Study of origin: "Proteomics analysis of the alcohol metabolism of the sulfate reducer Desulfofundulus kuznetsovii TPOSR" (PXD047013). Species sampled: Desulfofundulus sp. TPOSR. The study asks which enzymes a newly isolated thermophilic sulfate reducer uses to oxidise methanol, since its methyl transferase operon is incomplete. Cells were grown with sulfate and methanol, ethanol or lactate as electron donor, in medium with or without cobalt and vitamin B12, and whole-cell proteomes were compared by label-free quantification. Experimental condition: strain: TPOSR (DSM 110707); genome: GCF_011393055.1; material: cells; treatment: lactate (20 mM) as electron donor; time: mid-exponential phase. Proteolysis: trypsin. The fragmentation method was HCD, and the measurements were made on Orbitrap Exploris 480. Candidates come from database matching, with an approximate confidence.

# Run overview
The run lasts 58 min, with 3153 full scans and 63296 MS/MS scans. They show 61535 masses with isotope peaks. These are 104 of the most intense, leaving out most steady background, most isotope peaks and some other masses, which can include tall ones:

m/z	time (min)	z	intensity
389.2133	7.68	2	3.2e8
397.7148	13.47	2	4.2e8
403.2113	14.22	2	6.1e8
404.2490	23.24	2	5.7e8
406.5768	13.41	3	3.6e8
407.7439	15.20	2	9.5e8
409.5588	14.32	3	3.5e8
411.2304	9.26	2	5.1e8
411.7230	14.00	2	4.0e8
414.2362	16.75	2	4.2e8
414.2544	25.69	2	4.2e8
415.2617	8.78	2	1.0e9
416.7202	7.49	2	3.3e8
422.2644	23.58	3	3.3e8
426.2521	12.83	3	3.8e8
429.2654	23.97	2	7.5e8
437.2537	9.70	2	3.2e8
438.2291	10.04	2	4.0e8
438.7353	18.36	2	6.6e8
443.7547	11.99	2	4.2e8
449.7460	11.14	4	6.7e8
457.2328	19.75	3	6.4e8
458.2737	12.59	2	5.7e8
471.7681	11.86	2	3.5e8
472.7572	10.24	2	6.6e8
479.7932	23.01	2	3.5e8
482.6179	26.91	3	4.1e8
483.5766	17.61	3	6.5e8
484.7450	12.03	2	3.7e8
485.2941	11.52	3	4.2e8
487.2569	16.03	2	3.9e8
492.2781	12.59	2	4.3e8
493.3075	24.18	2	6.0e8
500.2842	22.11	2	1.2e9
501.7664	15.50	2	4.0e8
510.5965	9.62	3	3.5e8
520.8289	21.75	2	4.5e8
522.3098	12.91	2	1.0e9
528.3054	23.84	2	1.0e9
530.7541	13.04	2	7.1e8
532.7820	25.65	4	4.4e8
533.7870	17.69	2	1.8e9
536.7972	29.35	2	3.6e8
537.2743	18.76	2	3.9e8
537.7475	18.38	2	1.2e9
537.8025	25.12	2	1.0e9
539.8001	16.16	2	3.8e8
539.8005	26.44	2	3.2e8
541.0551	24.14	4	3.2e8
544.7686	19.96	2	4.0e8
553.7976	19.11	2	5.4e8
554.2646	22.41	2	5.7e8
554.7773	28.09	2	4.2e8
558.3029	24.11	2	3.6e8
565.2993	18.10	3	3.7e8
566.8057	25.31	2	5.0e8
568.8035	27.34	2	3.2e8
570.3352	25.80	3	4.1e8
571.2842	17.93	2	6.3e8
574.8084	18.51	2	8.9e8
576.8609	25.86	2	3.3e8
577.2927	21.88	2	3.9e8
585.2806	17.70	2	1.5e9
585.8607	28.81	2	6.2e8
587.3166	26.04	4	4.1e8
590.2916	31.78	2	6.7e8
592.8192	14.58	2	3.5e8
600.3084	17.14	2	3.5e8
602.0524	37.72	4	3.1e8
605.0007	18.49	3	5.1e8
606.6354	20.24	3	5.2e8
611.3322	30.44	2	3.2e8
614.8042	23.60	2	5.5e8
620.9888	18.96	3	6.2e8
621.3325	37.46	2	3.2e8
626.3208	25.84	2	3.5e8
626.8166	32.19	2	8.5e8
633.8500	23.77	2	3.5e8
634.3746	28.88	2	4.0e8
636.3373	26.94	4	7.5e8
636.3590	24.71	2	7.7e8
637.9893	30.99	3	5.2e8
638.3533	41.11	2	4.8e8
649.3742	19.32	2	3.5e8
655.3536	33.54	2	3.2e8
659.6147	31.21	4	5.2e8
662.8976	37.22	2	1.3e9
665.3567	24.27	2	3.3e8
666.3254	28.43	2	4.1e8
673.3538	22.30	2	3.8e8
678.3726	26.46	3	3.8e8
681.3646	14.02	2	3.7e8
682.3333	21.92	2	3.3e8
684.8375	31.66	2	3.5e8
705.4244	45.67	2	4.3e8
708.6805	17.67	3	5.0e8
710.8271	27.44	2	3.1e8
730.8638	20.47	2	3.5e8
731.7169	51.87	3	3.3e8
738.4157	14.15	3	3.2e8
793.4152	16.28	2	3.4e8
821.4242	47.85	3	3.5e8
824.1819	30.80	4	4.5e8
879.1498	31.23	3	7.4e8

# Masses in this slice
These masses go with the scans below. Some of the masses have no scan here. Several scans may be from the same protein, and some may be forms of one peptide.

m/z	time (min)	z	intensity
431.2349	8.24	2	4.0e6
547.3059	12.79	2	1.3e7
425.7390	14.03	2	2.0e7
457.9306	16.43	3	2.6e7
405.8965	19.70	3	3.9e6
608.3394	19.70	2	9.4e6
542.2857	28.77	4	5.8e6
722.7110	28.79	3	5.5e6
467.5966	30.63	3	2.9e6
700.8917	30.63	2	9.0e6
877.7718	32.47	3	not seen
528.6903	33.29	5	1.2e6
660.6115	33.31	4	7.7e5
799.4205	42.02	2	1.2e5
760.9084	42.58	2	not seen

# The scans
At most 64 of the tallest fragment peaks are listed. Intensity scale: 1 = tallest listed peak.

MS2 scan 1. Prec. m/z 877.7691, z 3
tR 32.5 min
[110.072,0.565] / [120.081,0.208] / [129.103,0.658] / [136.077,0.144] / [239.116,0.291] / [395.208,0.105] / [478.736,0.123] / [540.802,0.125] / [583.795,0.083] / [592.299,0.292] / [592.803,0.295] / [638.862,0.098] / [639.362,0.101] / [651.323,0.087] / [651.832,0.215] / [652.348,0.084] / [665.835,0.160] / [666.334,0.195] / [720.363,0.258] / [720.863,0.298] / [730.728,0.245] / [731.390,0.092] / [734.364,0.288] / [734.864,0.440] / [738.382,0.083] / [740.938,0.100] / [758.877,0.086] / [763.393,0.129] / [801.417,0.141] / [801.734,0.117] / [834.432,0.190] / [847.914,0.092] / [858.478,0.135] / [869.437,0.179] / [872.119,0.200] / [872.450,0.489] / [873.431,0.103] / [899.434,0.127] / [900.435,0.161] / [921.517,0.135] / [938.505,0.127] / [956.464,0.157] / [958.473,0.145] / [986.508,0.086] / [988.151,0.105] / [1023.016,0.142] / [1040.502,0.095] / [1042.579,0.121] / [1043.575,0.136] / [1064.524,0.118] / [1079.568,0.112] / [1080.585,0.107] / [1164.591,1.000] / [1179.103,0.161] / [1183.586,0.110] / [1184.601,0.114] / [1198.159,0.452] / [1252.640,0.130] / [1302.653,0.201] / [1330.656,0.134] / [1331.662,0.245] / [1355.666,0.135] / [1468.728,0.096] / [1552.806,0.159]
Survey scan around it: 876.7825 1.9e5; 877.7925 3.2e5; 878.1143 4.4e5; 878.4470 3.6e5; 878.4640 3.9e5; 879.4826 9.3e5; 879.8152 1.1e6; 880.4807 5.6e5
Top hit: HREFTVEGVQFHPESILTEYGR, probability 0.90
Identified fragments: {"110.072": "H immonium", "120.081": "F immonium", "136.077": "Y immonium", "395.208": "y3", "478.736": "b8²⁺", "592.299": "b10²⁺", "592.803": "b10²⁺+i", "651.323": "y11²⁺", "665.835": "b11²⁺", "666.334": "b11²⁺+i", "720.363": "y6-H2O", "734.364": "b12²⁺", "734.864": "b12²⁺+i", "738.382": "y6", "834.432": "y7-NH3", "899.434": "b7", "938.505": "y8", "956.464": "b8", "1023.016": "y18-NH3²⁺", "1164.591": "y10", "1183.586": "b10", "1330.656": "b11"}

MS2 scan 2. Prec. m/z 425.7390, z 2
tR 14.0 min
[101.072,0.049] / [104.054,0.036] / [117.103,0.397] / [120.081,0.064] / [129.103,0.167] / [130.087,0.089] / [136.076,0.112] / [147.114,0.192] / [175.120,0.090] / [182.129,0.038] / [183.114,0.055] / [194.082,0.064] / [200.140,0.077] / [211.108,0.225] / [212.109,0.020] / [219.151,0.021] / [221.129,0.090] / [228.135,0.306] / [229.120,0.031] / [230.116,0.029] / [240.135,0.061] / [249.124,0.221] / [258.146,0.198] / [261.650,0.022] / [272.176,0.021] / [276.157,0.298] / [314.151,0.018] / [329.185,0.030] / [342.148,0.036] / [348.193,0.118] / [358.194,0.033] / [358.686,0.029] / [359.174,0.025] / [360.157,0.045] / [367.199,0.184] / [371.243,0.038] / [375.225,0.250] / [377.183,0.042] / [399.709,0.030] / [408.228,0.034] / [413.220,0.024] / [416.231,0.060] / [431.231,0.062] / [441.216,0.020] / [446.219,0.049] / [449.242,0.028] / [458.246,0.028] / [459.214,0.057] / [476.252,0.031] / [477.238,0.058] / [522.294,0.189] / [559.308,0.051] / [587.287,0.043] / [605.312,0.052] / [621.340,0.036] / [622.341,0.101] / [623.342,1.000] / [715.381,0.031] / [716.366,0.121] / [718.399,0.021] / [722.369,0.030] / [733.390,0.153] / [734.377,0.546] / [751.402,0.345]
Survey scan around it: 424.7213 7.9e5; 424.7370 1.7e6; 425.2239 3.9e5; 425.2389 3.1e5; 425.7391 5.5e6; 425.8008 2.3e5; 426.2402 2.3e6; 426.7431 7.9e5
Top hit: VQTFVEK, probability 0.99
Identified fragments: {"101.072": "Q immonium", "120.081": "F immonium", "129.103": "y1-H2O", "130.087": "y1-NH3", "147.114": "y1", "200.140": "a2", "211.108": "b2-NH3", "221.129": "int. TF-CO", "228.135": "b2", "229.120": "int. VE", "230.116": "int. QT", "249.124": "int. TF", "258.146": "y2-H2O", "261.650": "y4²⁺", "276.157": "y2", "329.185": "b3", "348.193": "int. TFV", "359.174": "int. QTF-H2O", "367.199": "y6-H2O²⁺", "375.225": "y3", "377.183": "int. QTF", "458.246": "b4-H2O", "476.252": "b4", "477.238": "int. TFVE", "522.294": "y4", "623.342": "y5", "733.390": "y6-H2O", "734.377": "y6-NH3", "751.402": "y6"}

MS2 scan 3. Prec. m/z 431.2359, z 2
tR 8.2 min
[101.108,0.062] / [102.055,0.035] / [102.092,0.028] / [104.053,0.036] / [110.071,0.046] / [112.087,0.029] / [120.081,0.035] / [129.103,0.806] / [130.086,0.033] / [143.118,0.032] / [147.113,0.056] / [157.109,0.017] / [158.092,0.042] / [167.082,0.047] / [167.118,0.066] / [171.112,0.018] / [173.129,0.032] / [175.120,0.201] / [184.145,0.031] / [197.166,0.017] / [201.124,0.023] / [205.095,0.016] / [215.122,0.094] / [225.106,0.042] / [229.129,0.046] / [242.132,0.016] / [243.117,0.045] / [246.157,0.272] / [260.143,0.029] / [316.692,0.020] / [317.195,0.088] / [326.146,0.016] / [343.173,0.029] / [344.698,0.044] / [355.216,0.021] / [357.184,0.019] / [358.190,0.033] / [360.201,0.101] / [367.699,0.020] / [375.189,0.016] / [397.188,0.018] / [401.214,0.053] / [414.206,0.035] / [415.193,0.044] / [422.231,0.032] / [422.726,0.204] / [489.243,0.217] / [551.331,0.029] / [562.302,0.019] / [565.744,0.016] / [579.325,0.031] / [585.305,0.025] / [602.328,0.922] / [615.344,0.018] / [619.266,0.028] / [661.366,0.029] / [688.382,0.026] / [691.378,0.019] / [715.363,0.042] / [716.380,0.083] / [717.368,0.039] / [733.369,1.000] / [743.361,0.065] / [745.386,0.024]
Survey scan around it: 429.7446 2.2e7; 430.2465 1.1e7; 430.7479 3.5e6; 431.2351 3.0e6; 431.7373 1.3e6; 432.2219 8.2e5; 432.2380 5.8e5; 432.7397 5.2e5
Top hit: KMLENAR, probability 0.99
Identified fragments: {"101.108": "a1", "102.055": "E immonium", "104.053": "M immonium", "112.087": "R-NH3 immonium", "157.109": "y1-H2O", "158.092": "y1-NH3", "175.120": "y1", "229.129": "y2-NH3", "242.132": "b2-H2O", "243.117": "b2-NH3", "246.157": "y2", "260.143": "b2", "343.173": "y3-NH3", "355.216": "b3-H2O", "360.201": "y3", "422.231": "precursor-H2O²⁺", "422.726": "precursor-NH3²⁺", "489.243": "y4", "585.305": "y5-NH3", "602.328": "y5", "715.363": "y6-H2O", "733.369": "y6"}

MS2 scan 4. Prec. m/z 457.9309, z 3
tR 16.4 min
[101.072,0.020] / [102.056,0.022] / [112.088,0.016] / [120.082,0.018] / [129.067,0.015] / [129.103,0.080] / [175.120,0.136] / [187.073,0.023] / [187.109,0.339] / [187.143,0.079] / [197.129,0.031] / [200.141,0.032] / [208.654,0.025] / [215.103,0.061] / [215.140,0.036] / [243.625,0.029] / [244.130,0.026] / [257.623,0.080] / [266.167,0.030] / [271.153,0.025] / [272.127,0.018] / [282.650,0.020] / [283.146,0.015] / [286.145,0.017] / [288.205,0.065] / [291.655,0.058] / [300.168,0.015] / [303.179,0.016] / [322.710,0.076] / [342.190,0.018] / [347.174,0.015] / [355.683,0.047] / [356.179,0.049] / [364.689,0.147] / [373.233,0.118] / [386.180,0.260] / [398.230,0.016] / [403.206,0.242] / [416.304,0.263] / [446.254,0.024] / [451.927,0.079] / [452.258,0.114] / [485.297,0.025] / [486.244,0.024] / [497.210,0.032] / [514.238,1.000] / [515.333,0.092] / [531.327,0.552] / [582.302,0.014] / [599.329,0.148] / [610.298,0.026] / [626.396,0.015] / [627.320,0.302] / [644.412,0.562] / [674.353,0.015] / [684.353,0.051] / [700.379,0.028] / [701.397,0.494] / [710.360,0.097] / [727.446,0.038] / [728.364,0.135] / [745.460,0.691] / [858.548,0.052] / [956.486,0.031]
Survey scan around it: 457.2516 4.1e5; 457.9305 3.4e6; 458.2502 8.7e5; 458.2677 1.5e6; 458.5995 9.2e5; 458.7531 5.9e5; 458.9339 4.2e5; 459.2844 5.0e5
Top hit: RNDQITLDKIR, probability 0.99
Identified fragments: {"101.072": "Q immonium", "112.088": "R-NH3 immonium", "175.120": "y1", "187.143": "int. IT-CO", "197.129": "int. IT-H2O", "200.141": "y3-NH3²⁺", "208.654": "y3²⁺", "215.140": "int. IT", "244.130": "int. DK", "257.623": "b4²⁺", "266.167": "y4²⁺", "271.153": "b2", "288.205": "y2", "322.710": "y5²⁺", "355.683": "b6-H2O²⁺", "356.179": "b6-NH3²⁺", "364.689": "b6²⁺", "373.233": "y6²⁺", "386.180": "b3", "416.304": "y3", "451.927": "precursor-H2O³⁺", "452.258": "precursor-NH3³⁺", "485.297": "y8-NH3²⁺", "486.244": "a4", "497.210": "b4-NH3", "514.238": "b4", "531.327": "y4", "599.329": "b10²⁺", "610.298": "b5-NH3", "626.396": "y5-H2O", "627.320": "b5", "644.412": "y5", "700.379": "a6", "710.360": "b6-H2O", "727.446": "y6-H2O", "728.364": "b6", "745.460": "y6", "858.548": "y7", "956.486": "b8"}

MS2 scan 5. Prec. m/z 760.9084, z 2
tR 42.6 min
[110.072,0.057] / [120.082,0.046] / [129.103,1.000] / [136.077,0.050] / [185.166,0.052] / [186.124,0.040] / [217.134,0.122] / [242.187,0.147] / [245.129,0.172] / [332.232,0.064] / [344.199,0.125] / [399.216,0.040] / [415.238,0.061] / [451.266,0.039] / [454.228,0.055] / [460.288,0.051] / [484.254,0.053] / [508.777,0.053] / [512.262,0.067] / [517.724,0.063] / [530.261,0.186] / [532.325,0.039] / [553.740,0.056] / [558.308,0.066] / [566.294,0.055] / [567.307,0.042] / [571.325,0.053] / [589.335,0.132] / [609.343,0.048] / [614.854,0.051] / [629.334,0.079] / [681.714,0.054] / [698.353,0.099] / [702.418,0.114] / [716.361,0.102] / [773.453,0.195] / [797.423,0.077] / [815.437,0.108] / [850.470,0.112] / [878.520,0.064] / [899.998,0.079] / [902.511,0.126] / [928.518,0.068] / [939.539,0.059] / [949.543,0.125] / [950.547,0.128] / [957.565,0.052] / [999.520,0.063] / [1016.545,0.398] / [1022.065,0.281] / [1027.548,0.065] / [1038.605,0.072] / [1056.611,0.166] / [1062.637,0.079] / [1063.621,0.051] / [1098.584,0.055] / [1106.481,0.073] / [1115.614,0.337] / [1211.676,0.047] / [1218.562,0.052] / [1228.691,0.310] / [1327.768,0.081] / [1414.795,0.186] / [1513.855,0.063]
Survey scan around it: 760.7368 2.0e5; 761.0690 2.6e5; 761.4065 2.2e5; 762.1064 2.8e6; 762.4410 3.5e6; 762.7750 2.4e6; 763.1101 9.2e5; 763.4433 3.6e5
Top hit: none found

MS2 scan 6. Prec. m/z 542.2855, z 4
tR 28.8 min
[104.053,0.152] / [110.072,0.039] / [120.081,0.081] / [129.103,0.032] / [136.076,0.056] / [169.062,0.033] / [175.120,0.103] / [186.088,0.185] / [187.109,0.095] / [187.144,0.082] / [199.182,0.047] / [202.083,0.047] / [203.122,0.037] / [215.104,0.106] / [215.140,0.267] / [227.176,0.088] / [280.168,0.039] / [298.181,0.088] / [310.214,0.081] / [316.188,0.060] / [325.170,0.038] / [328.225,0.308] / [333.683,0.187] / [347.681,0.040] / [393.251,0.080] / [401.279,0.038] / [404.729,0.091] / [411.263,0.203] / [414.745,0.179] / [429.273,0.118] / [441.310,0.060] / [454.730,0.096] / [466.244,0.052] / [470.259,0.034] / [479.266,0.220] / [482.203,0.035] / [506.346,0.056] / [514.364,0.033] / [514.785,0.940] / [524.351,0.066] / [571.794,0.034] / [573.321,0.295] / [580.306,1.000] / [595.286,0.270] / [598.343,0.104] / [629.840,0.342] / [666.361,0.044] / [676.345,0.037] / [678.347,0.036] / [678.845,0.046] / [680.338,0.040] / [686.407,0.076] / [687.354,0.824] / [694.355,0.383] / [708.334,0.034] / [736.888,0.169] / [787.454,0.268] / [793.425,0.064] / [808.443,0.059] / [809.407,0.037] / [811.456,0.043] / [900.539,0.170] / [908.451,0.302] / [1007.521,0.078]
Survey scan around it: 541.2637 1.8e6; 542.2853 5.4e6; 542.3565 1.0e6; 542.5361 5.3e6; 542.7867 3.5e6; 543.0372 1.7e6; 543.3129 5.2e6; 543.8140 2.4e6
Top hit: LSHQEVVDVMAENVGNLRR, probability 0.99
Identified fragments: {"104.053": "M immonium", "110.072": "H immonium", "175.120": "y1", "187.109": "int. VD-CO", "215.104": "int. VD", "347.681": "b6²⁺", "414.745": "y7²⁺", "454.730": "b8²⁺", "466.244": "b4", "470.259": "y8-H2O²⁺", "479.266": "y8²⁺", "482.203": "int. SHQE", "514.785": "y9²⁺", "571.794": "y10-NH3²⁺", "580.306": "y10²⁺", "595.286": "b5", "598.343": "y5-NH3", "629.840": "y11²⁺", "666.361": "a6", "676.345": "b6-H2O", "678.347": "y12-H2O²⁺", "678.845": "y12-NH3²⁺", "687.354": "y12²⁺", "694.355": "b6", "736.888": "y13²⁺", "793.425": "b7", "811.456": "y7-NH3", "908.451": "b8", "1007.521": "b9"}

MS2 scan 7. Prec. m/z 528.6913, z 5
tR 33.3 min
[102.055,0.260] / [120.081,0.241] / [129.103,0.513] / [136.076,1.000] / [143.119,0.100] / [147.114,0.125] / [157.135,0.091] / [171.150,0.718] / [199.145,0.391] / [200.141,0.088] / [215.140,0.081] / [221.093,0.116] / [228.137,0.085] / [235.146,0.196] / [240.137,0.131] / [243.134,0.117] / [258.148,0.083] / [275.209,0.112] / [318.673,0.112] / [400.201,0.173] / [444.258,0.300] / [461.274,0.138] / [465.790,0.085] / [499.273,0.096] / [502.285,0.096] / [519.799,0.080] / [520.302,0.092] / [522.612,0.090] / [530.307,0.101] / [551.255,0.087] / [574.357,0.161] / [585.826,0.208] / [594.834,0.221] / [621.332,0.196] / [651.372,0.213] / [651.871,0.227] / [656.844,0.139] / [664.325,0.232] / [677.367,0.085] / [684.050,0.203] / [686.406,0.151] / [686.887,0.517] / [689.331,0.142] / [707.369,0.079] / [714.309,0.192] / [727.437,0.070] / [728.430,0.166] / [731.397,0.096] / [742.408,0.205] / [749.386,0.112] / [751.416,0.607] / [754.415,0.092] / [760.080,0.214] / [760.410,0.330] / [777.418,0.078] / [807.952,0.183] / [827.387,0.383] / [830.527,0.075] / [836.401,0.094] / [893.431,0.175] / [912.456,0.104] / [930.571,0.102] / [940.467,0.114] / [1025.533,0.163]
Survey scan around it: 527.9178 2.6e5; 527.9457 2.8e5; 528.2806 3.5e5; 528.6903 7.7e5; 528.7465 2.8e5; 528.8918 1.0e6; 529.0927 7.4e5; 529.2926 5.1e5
Top hit: VVYPMHGAGIIEAIEEKEVLGEKK, probability 0.99
Identified fragments: {"102.055": "E immonium", "129.103": "y1-H2O", "136.076": "Y immonium", "147.114": "y1", "171.150": "a2", "199.145": "b2", "215.140": "int. IE-CO", "240.137": "int. EK-H2O", "243.134": "int. IE", "258.148": "int. EK", "275.209": "y2", "461.274": "y4", "465.790": "y8²⁺", "530.307": "y9²⁺", "574.357": "y5", "585.826": "y10-H2O²⁺", "594.834": "y10²⁺", "651.372": "y11²⁺", "651.871": "y11²⁺+i", "684.050": "y19³⁺", "686.887": "y12²⁺", "742.408": "y13-H2O²⁺", "751.416": "y13²⁺", "760.080": "y21³⁺", "760.410": "y21³⁺+i", "807.952": "y14²⁺", "912.456": "b9", "930.571": "y8", "1025.533": "b10"}

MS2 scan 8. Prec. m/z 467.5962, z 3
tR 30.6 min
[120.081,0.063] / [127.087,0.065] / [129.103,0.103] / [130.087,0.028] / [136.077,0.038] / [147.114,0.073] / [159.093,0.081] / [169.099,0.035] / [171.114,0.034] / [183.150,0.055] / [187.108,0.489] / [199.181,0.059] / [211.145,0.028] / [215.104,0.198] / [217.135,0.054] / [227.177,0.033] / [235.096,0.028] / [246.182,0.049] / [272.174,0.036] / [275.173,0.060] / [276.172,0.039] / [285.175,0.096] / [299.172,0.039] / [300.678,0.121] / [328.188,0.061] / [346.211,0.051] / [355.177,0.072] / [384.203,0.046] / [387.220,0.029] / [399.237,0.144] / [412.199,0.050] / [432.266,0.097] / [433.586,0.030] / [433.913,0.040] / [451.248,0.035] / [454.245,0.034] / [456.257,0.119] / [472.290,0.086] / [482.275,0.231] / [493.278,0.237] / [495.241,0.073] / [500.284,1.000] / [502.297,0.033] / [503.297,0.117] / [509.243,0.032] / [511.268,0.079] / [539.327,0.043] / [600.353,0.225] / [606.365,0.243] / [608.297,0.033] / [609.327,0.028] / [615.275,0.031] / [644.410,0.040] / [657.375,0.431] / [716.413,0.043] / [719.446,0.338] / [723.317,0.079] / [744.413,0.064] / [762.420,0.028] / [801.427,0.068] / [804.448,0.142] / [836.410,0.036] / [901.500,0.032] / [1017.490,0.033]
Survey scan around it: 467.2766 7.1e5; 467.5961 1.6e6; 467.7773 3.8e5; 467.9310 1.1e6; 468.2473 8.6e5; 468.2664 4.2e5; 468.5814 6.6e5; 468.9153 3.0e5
Top hit: RLETPFGPAWVK, probability 0.99
Identified fragments: {"120.081": "F immonium", "127.087": "b2-NH3²⁺", "129.103": "y1-H2O", "130.087": "y1-NH3", "147.114": "y1", "159.093": "W immonium", "169.099": "int. PA", "246.182": "y2", "299.172": "b5²⁺", "300.678": "y5²⁺", "355.177": "int. PAW", "399.237": "b3", "412.199": "int. GPAW", "432.266": "y3", "451.248": "y8²⁺", "454.245": "int. PAWV", "472.290": "a4", "482.275": "b4-H2O", "500.284": "b4", "503.297": "y4", "600.353": "y5", "657.375": "y6", "716.413": "a6", "744.413": "b6", "801.427": "b7", "804.448": "y7", "901.500": "y8"}
Probably co-isolated: DVLIFAGAK (2+), giving b2 215.104, y3 275.173, b3 328.188, y4 346.211, y5 493.278, y6 606.365, y7 719.446

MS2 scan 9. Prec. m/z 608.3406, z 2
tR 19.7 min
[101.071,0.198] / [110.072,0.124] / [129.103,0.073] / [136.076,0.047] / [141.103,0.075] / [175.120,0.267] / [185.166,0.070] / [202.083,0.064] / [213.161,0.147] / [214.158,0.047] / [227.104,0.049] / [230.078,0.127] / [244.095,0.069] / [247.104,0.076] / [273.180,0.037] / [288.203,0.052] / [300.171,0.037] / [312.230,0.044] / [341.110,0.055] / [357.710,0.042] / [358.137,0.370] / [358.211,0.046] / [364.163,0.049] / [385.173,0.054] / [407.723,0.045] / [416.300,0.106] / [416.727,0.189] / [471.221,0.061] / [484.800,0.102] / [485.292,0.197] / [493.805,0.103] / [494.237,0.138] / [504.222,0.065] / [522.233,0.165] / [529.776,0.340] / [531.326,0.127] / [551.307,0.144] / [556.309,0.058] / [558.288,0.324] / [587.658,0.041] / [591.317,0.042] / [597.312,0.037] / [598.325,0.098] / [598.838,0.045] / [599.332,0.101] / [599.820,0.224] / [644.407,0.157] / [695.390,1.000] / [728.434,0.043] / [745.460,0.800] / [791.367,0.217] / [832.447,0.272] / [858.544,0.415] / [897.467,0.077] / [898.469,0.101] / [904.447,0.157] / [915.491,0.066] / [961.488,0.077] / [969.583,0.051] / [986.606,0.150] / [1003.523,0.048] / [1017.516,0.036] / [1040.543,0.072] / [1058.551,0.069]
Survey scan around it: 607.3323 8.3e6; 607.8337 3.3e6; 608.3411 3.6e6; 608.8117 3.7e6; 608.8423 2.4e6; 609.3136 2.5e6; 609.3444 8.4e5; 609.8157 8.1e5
Against scan 4, this peptide measures about 156.10 Da lighter. Recurring here: that scan's y1, y2, y3, y4, y5, y6 and y7. Moved by the same mass: that scan's b3 to 230.078 (b2 here), b4 to 358.137 (b3 here), b5 to 471.221 (b4 here).
Top hit: NDQITLDKIR, probability 0.99
Identified fragments: {"101.071": "Q immonium", "175.120": "y1", "202.083": "a2", "230.078": "b2", "244.095": "int. DQ", "288.203": "y2", "341.110": "b3-NH3", "358.137": "b3", "416.300": "y3", "471.221": "b4", "484.800": "y8-H2O²⁺", "485.292": "y8-NH3²⁺", "493.805": "y8²⁺", "531.326": "y4", "599.332": "precursor-H2O²⁺", "644.407": "y5", "728.434": "y6-NH3", "745.460": "y6", "858.544": "y7", "969.583": "y8-NH3", "986.606": "y8"}

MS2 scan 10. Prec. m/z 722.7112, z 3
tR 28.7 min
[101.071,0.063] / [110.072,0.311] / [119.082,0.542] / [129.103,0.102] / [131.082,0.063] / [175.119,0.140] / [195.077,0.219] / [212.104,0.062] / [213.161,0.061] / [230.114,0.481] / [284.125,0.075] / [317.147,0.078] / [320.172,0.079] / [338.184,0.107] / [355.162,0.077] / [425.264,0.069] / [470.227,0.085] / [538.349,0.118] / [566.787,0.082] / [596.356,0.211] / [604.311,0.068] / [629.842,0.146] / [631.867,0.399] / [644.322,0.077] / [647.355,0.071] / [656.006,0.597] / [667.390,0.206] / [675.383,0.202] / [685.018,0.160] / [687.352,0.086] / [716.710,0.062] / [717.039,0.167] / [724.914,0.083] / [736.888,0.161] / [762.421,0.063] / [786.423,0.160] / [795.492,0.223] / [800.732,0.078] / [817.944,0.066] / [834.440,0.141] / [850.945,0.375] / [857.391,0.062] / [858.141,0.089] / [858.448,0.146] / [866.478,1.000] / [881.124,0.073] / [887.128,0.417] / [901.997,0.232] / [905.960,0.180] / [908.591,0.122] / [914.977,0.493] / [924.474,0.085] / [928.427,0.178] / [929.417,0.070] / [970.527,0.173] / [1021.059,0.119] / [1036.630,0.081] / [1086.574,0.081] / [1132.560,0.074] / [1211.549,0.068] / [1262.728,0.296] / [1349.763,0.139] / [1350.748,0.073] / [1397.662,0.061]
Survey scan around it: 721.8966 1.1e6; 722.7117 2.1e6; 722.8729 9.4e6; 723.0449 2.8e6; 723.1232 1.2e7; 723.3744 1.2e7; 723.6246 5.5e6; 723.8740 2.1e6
The same neutral mass as scan 6, in a different charge state and at about the same time. Shared peaks include scan 6's y1, y11²⁺, y12²⁺ and y13²⁺.
Top hit: LSHQEVVDVMAENVGNLRR, probability 0.90
Identified fragments: {"101.071": "Q immonium", "110.072": "H immonium", "175.119": "y1", "320.172": "b3-H2O", "338.184": "b3", "629.842": "y11²⁺", "656.006": "y17³⁺", "685.018": "y18³⁺", "687.352": "y12²⁺", "716.710": "precursor-H2O³⁺", "717.039": "precursor-NH3³⁺", "736.888": "y13²⁺", "786.423": "y14²⁺", "850.945": "y15²⁺", "914.977": "y16²⁺"}

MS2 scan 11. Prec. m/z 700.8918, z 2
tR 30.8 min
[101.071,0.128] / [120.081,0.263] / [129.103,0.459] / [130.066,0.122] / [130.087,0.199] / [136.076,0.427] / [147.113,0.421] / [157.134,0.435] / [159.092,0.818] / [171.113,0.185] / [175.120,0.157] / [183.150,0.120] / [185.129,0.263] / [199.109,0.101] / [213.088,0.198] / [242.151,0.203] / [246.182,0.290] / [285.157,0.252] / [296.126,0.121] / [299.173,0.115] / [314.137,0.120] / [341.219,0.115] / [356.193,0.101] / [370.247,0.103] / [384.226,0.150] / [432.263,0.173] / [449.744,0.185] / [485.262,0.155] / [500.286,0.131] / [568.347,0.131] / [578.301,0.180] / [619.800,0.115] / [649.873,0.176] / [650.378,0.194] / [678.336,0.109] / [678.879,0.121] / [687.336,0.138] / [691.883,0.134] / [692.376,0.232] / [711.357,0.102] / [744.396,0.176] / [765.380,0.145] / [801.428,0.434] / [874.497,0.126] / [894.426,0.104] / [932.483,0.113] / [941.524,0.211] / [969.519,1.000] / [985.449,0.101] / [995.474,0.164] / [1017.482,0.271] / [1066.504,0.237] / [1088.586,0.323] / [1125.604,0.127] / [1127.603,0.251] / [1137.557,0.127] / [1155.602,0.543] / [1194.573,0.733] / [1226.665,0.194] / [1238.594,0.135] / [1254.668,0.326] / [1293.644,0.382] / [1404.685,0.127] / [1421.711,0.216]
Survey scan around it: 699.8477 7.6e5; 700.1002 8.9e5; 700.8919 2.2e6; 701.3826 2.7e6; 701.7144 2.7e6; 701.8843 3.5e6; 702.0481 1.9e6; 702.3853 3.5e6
The same neutral mass as scan 8, in a different charge state and at about the same time. The peaks in common include scan 8's b4, b7, y1, y2 and y3.
Top hit: RLETPFGPAWVK, probability 0.99
Identified fragments: {"120.081": "F immonium", "129.103": "y1-H2O", "130.087": "y1-NH3", "147.113": "y1", "159.092": "W immonium", "246.182": "y2", "432.263": "y3", "449.744": "b8²⁺", "485.262": "b9²⁺", "500.286": "b4", "578.301": "b10²⁺", "691.883": "precursor-H2O²⁺", "692.376": "precursor-NH3²⁺", "801.428": "b7", "941.524": "a9", "969.519": "b9", "1127.603": "a10", "1155.602": "b10", "1226.665": "y11-H2O", "1254.668": "b11"}
Probably co-isolated: LAGGVAVIQVGAATETEMKEK (3+), giving b2 185.129, b3 242.151, b4 299.173, b7 568.347, y6 765.380, y7 894.426, y8 995.474, y10 1137.557, y11 1194.573, y12 1293.644

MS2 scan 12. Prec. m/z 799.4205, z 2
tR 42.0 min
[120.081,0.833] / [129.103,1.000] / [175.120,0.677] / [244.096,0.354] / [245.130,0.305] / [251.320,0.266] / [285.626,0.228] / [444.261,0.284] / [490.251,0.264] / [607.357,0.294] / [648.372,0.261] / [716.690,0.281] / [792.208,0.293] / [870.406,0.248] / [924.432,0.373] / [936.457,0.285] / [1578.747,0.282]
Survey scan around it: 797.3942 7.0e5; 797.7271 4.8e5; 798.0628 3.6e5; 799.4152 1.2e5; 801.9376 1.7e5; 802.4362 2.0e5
Top hit: no confident match

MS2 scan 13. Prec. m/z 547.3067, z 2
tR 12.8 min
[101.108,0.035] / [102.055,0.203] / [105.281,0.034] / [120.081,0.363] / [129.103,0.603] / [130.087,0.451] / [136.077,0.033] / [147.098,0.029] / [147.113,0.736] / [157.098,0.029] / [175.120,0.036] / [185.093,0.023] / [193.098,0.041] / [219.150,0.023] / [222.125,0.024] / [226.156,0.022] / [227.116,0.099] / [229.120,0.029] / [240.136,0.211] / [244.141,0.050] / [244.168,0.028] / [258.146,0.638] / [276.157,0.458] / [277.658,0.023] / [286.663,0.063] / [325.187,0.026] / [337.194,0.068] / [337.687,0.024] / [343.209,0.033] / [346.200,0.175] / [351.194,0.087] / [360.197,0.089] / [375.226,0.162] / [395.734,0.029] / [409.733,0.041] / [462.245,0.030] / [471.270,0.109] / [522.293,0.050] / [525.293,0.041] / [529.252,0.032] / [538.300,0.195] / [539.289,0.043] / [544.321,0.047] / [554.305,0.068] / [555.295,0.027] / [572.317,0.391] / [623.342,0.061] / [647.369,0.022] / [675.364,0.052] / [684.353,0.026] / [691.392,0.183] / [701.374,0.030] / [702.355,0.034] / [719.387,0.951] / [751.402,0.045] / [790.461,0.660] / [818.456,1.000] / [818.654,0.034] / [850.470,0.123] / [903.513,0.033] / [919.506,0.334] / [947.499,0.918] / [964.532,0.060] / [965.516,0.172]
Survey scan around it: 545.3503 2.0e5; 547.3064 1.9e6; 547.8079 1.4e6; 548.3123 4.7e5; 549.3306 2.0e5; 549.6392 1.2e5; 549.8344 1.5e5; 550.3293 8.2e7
Relative to scan 2, the neutral mass is about 243.14 Da heavier. Shared peaks include that scan's y1, y2, y3, y4, y5 and y6. Shifted by that mass: that scan's b2 to 471.270 (b4 here), b3 to 572.317 (b5 here), b4 to 719.387 (b6 here).
Top hit: SRVQTFVEK, probability 0.99
Identified fragments: {"101.108": "K immonium", "102.055": "E immonium", "120.081": "F immonium", "129.103": "y1-H2O", "130.087": "y1-NH3", "147.113": "y1", "227.116": "b2-NH3", "229.120": "int. VE", "244.141": "b2", "258.146": "y2-H2O", "276.157": "y2", "277.658": "b5-H2O²⁺", "286.663": "b5²⁺", "343.209": "b3", "351.194": "b6-H2O²⁺", "360.197": "b6²⁺", "375.226": "y3", "409.733": "b7²⁺", "471.270": "b4", "522.293": "y4", "538.300": "precursor-H2O²⁺", "544.321": "a5", "554.305": "b5-H2O", "555.295": "b5-NH3", "572.317": "b5", "623.342": "y5", "691.392": "a6", "701.374": "b6-H2O", "702.355": "b6-NH3", "719.387": "b6", "751.402": "y6", "790.461": "a7", "818.456": "b7", "850.470": "y7", "919.506": "a8", "947.499": "b8"}

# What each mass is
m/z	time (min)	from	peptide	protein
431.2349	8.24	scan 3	KMLENAR	Transcriptional regulator, CarD family (A0A1M6G2L5)
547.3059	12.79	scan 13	SRVQTFVEK	Probable 6-oxopurine nucleoside phosphorylase (A0A1M6EJX7)
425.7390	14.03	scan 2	VQTFVEK	Probable 6-oxopurine nucleoside phosphorylase (A0A1M6EJX7)
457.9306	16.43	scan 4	RNDQITLDKIR	Anthranilate synthase, component II (A0A1M6HGC2)
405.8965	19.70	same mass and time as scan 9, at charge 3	NDQITLDKIR	Anthranilate synthase, component II (A0A1M6HGC2)
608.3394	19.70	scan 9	NDQITLDKIR	Anthranilate synthase, component II (A0A1M6HGC2)
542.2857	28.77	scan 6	LSHQEVVDVMAENVGNLRR	Probable 6-oxopurine nucleoside phosphorylase (A0A1M6EJX7)
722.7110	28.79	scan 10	LSHQEVVDVMAENVGNLRR	Probable 6-oxopurine nucleoside phosphorylase (A0A1M6EJX7)
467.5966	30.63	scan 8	RLETPFGPAWVK	Probable 6-oxopurine nucleoside phosphorylase (A0A1M6EJX7)
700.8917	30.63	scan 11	RLETPFGPAWVK	Probable 6-oxopurine nucleoside phosphorylase (A0A1M6EJX7)
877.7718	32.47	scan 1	HREFTVEGVQFHPESILTEYGR	Anthranilate synthase, component II (A0A1M6HGC2)
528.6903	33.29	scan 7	VVYPMHGAGIIEAIEEKEVLGEKK	Transcriptional regulator, CarD family (A0A1M6G2L5)
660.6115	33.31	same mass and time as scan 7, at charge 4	VVYPMHGAGIIEAIEEKEVLGEKK	Transcriptional regulator, CarD family (A0A1M6G2L5)
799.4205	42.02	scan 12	unlabelled	-
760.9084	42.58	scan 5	unlabelled	-

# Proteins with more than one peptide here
- Scans 1, 4 and 9: 3 peptides of Anthranilate synthase, component II (SAMN02745219_02009, A0A1M6HGC2, Desulfofundulus thermosubterraneus). These scans cover residues 49-59 and 176-197 of its 213 residues.
- Scans 2, 6, 8, 10, 11 and 13: 4 peptides of Probable 6-oxopurine nucleoside phosphorylase (SAMN02745219_01221, A0A1M6EJX7, Desulfofundulus thermosubterraneus). These scans cover residues 25-36, 109-117 and 214-232 of its 260 residues.
- Scans 3 and 7: 2 peptides of Transcriptional regulator, CarD family (SAMN02745219_01603, A0A1M6G2L5, Desulfofundulus thermosubterraneus). These scans cover residues 8-31 and 125-131 of its 158 residues.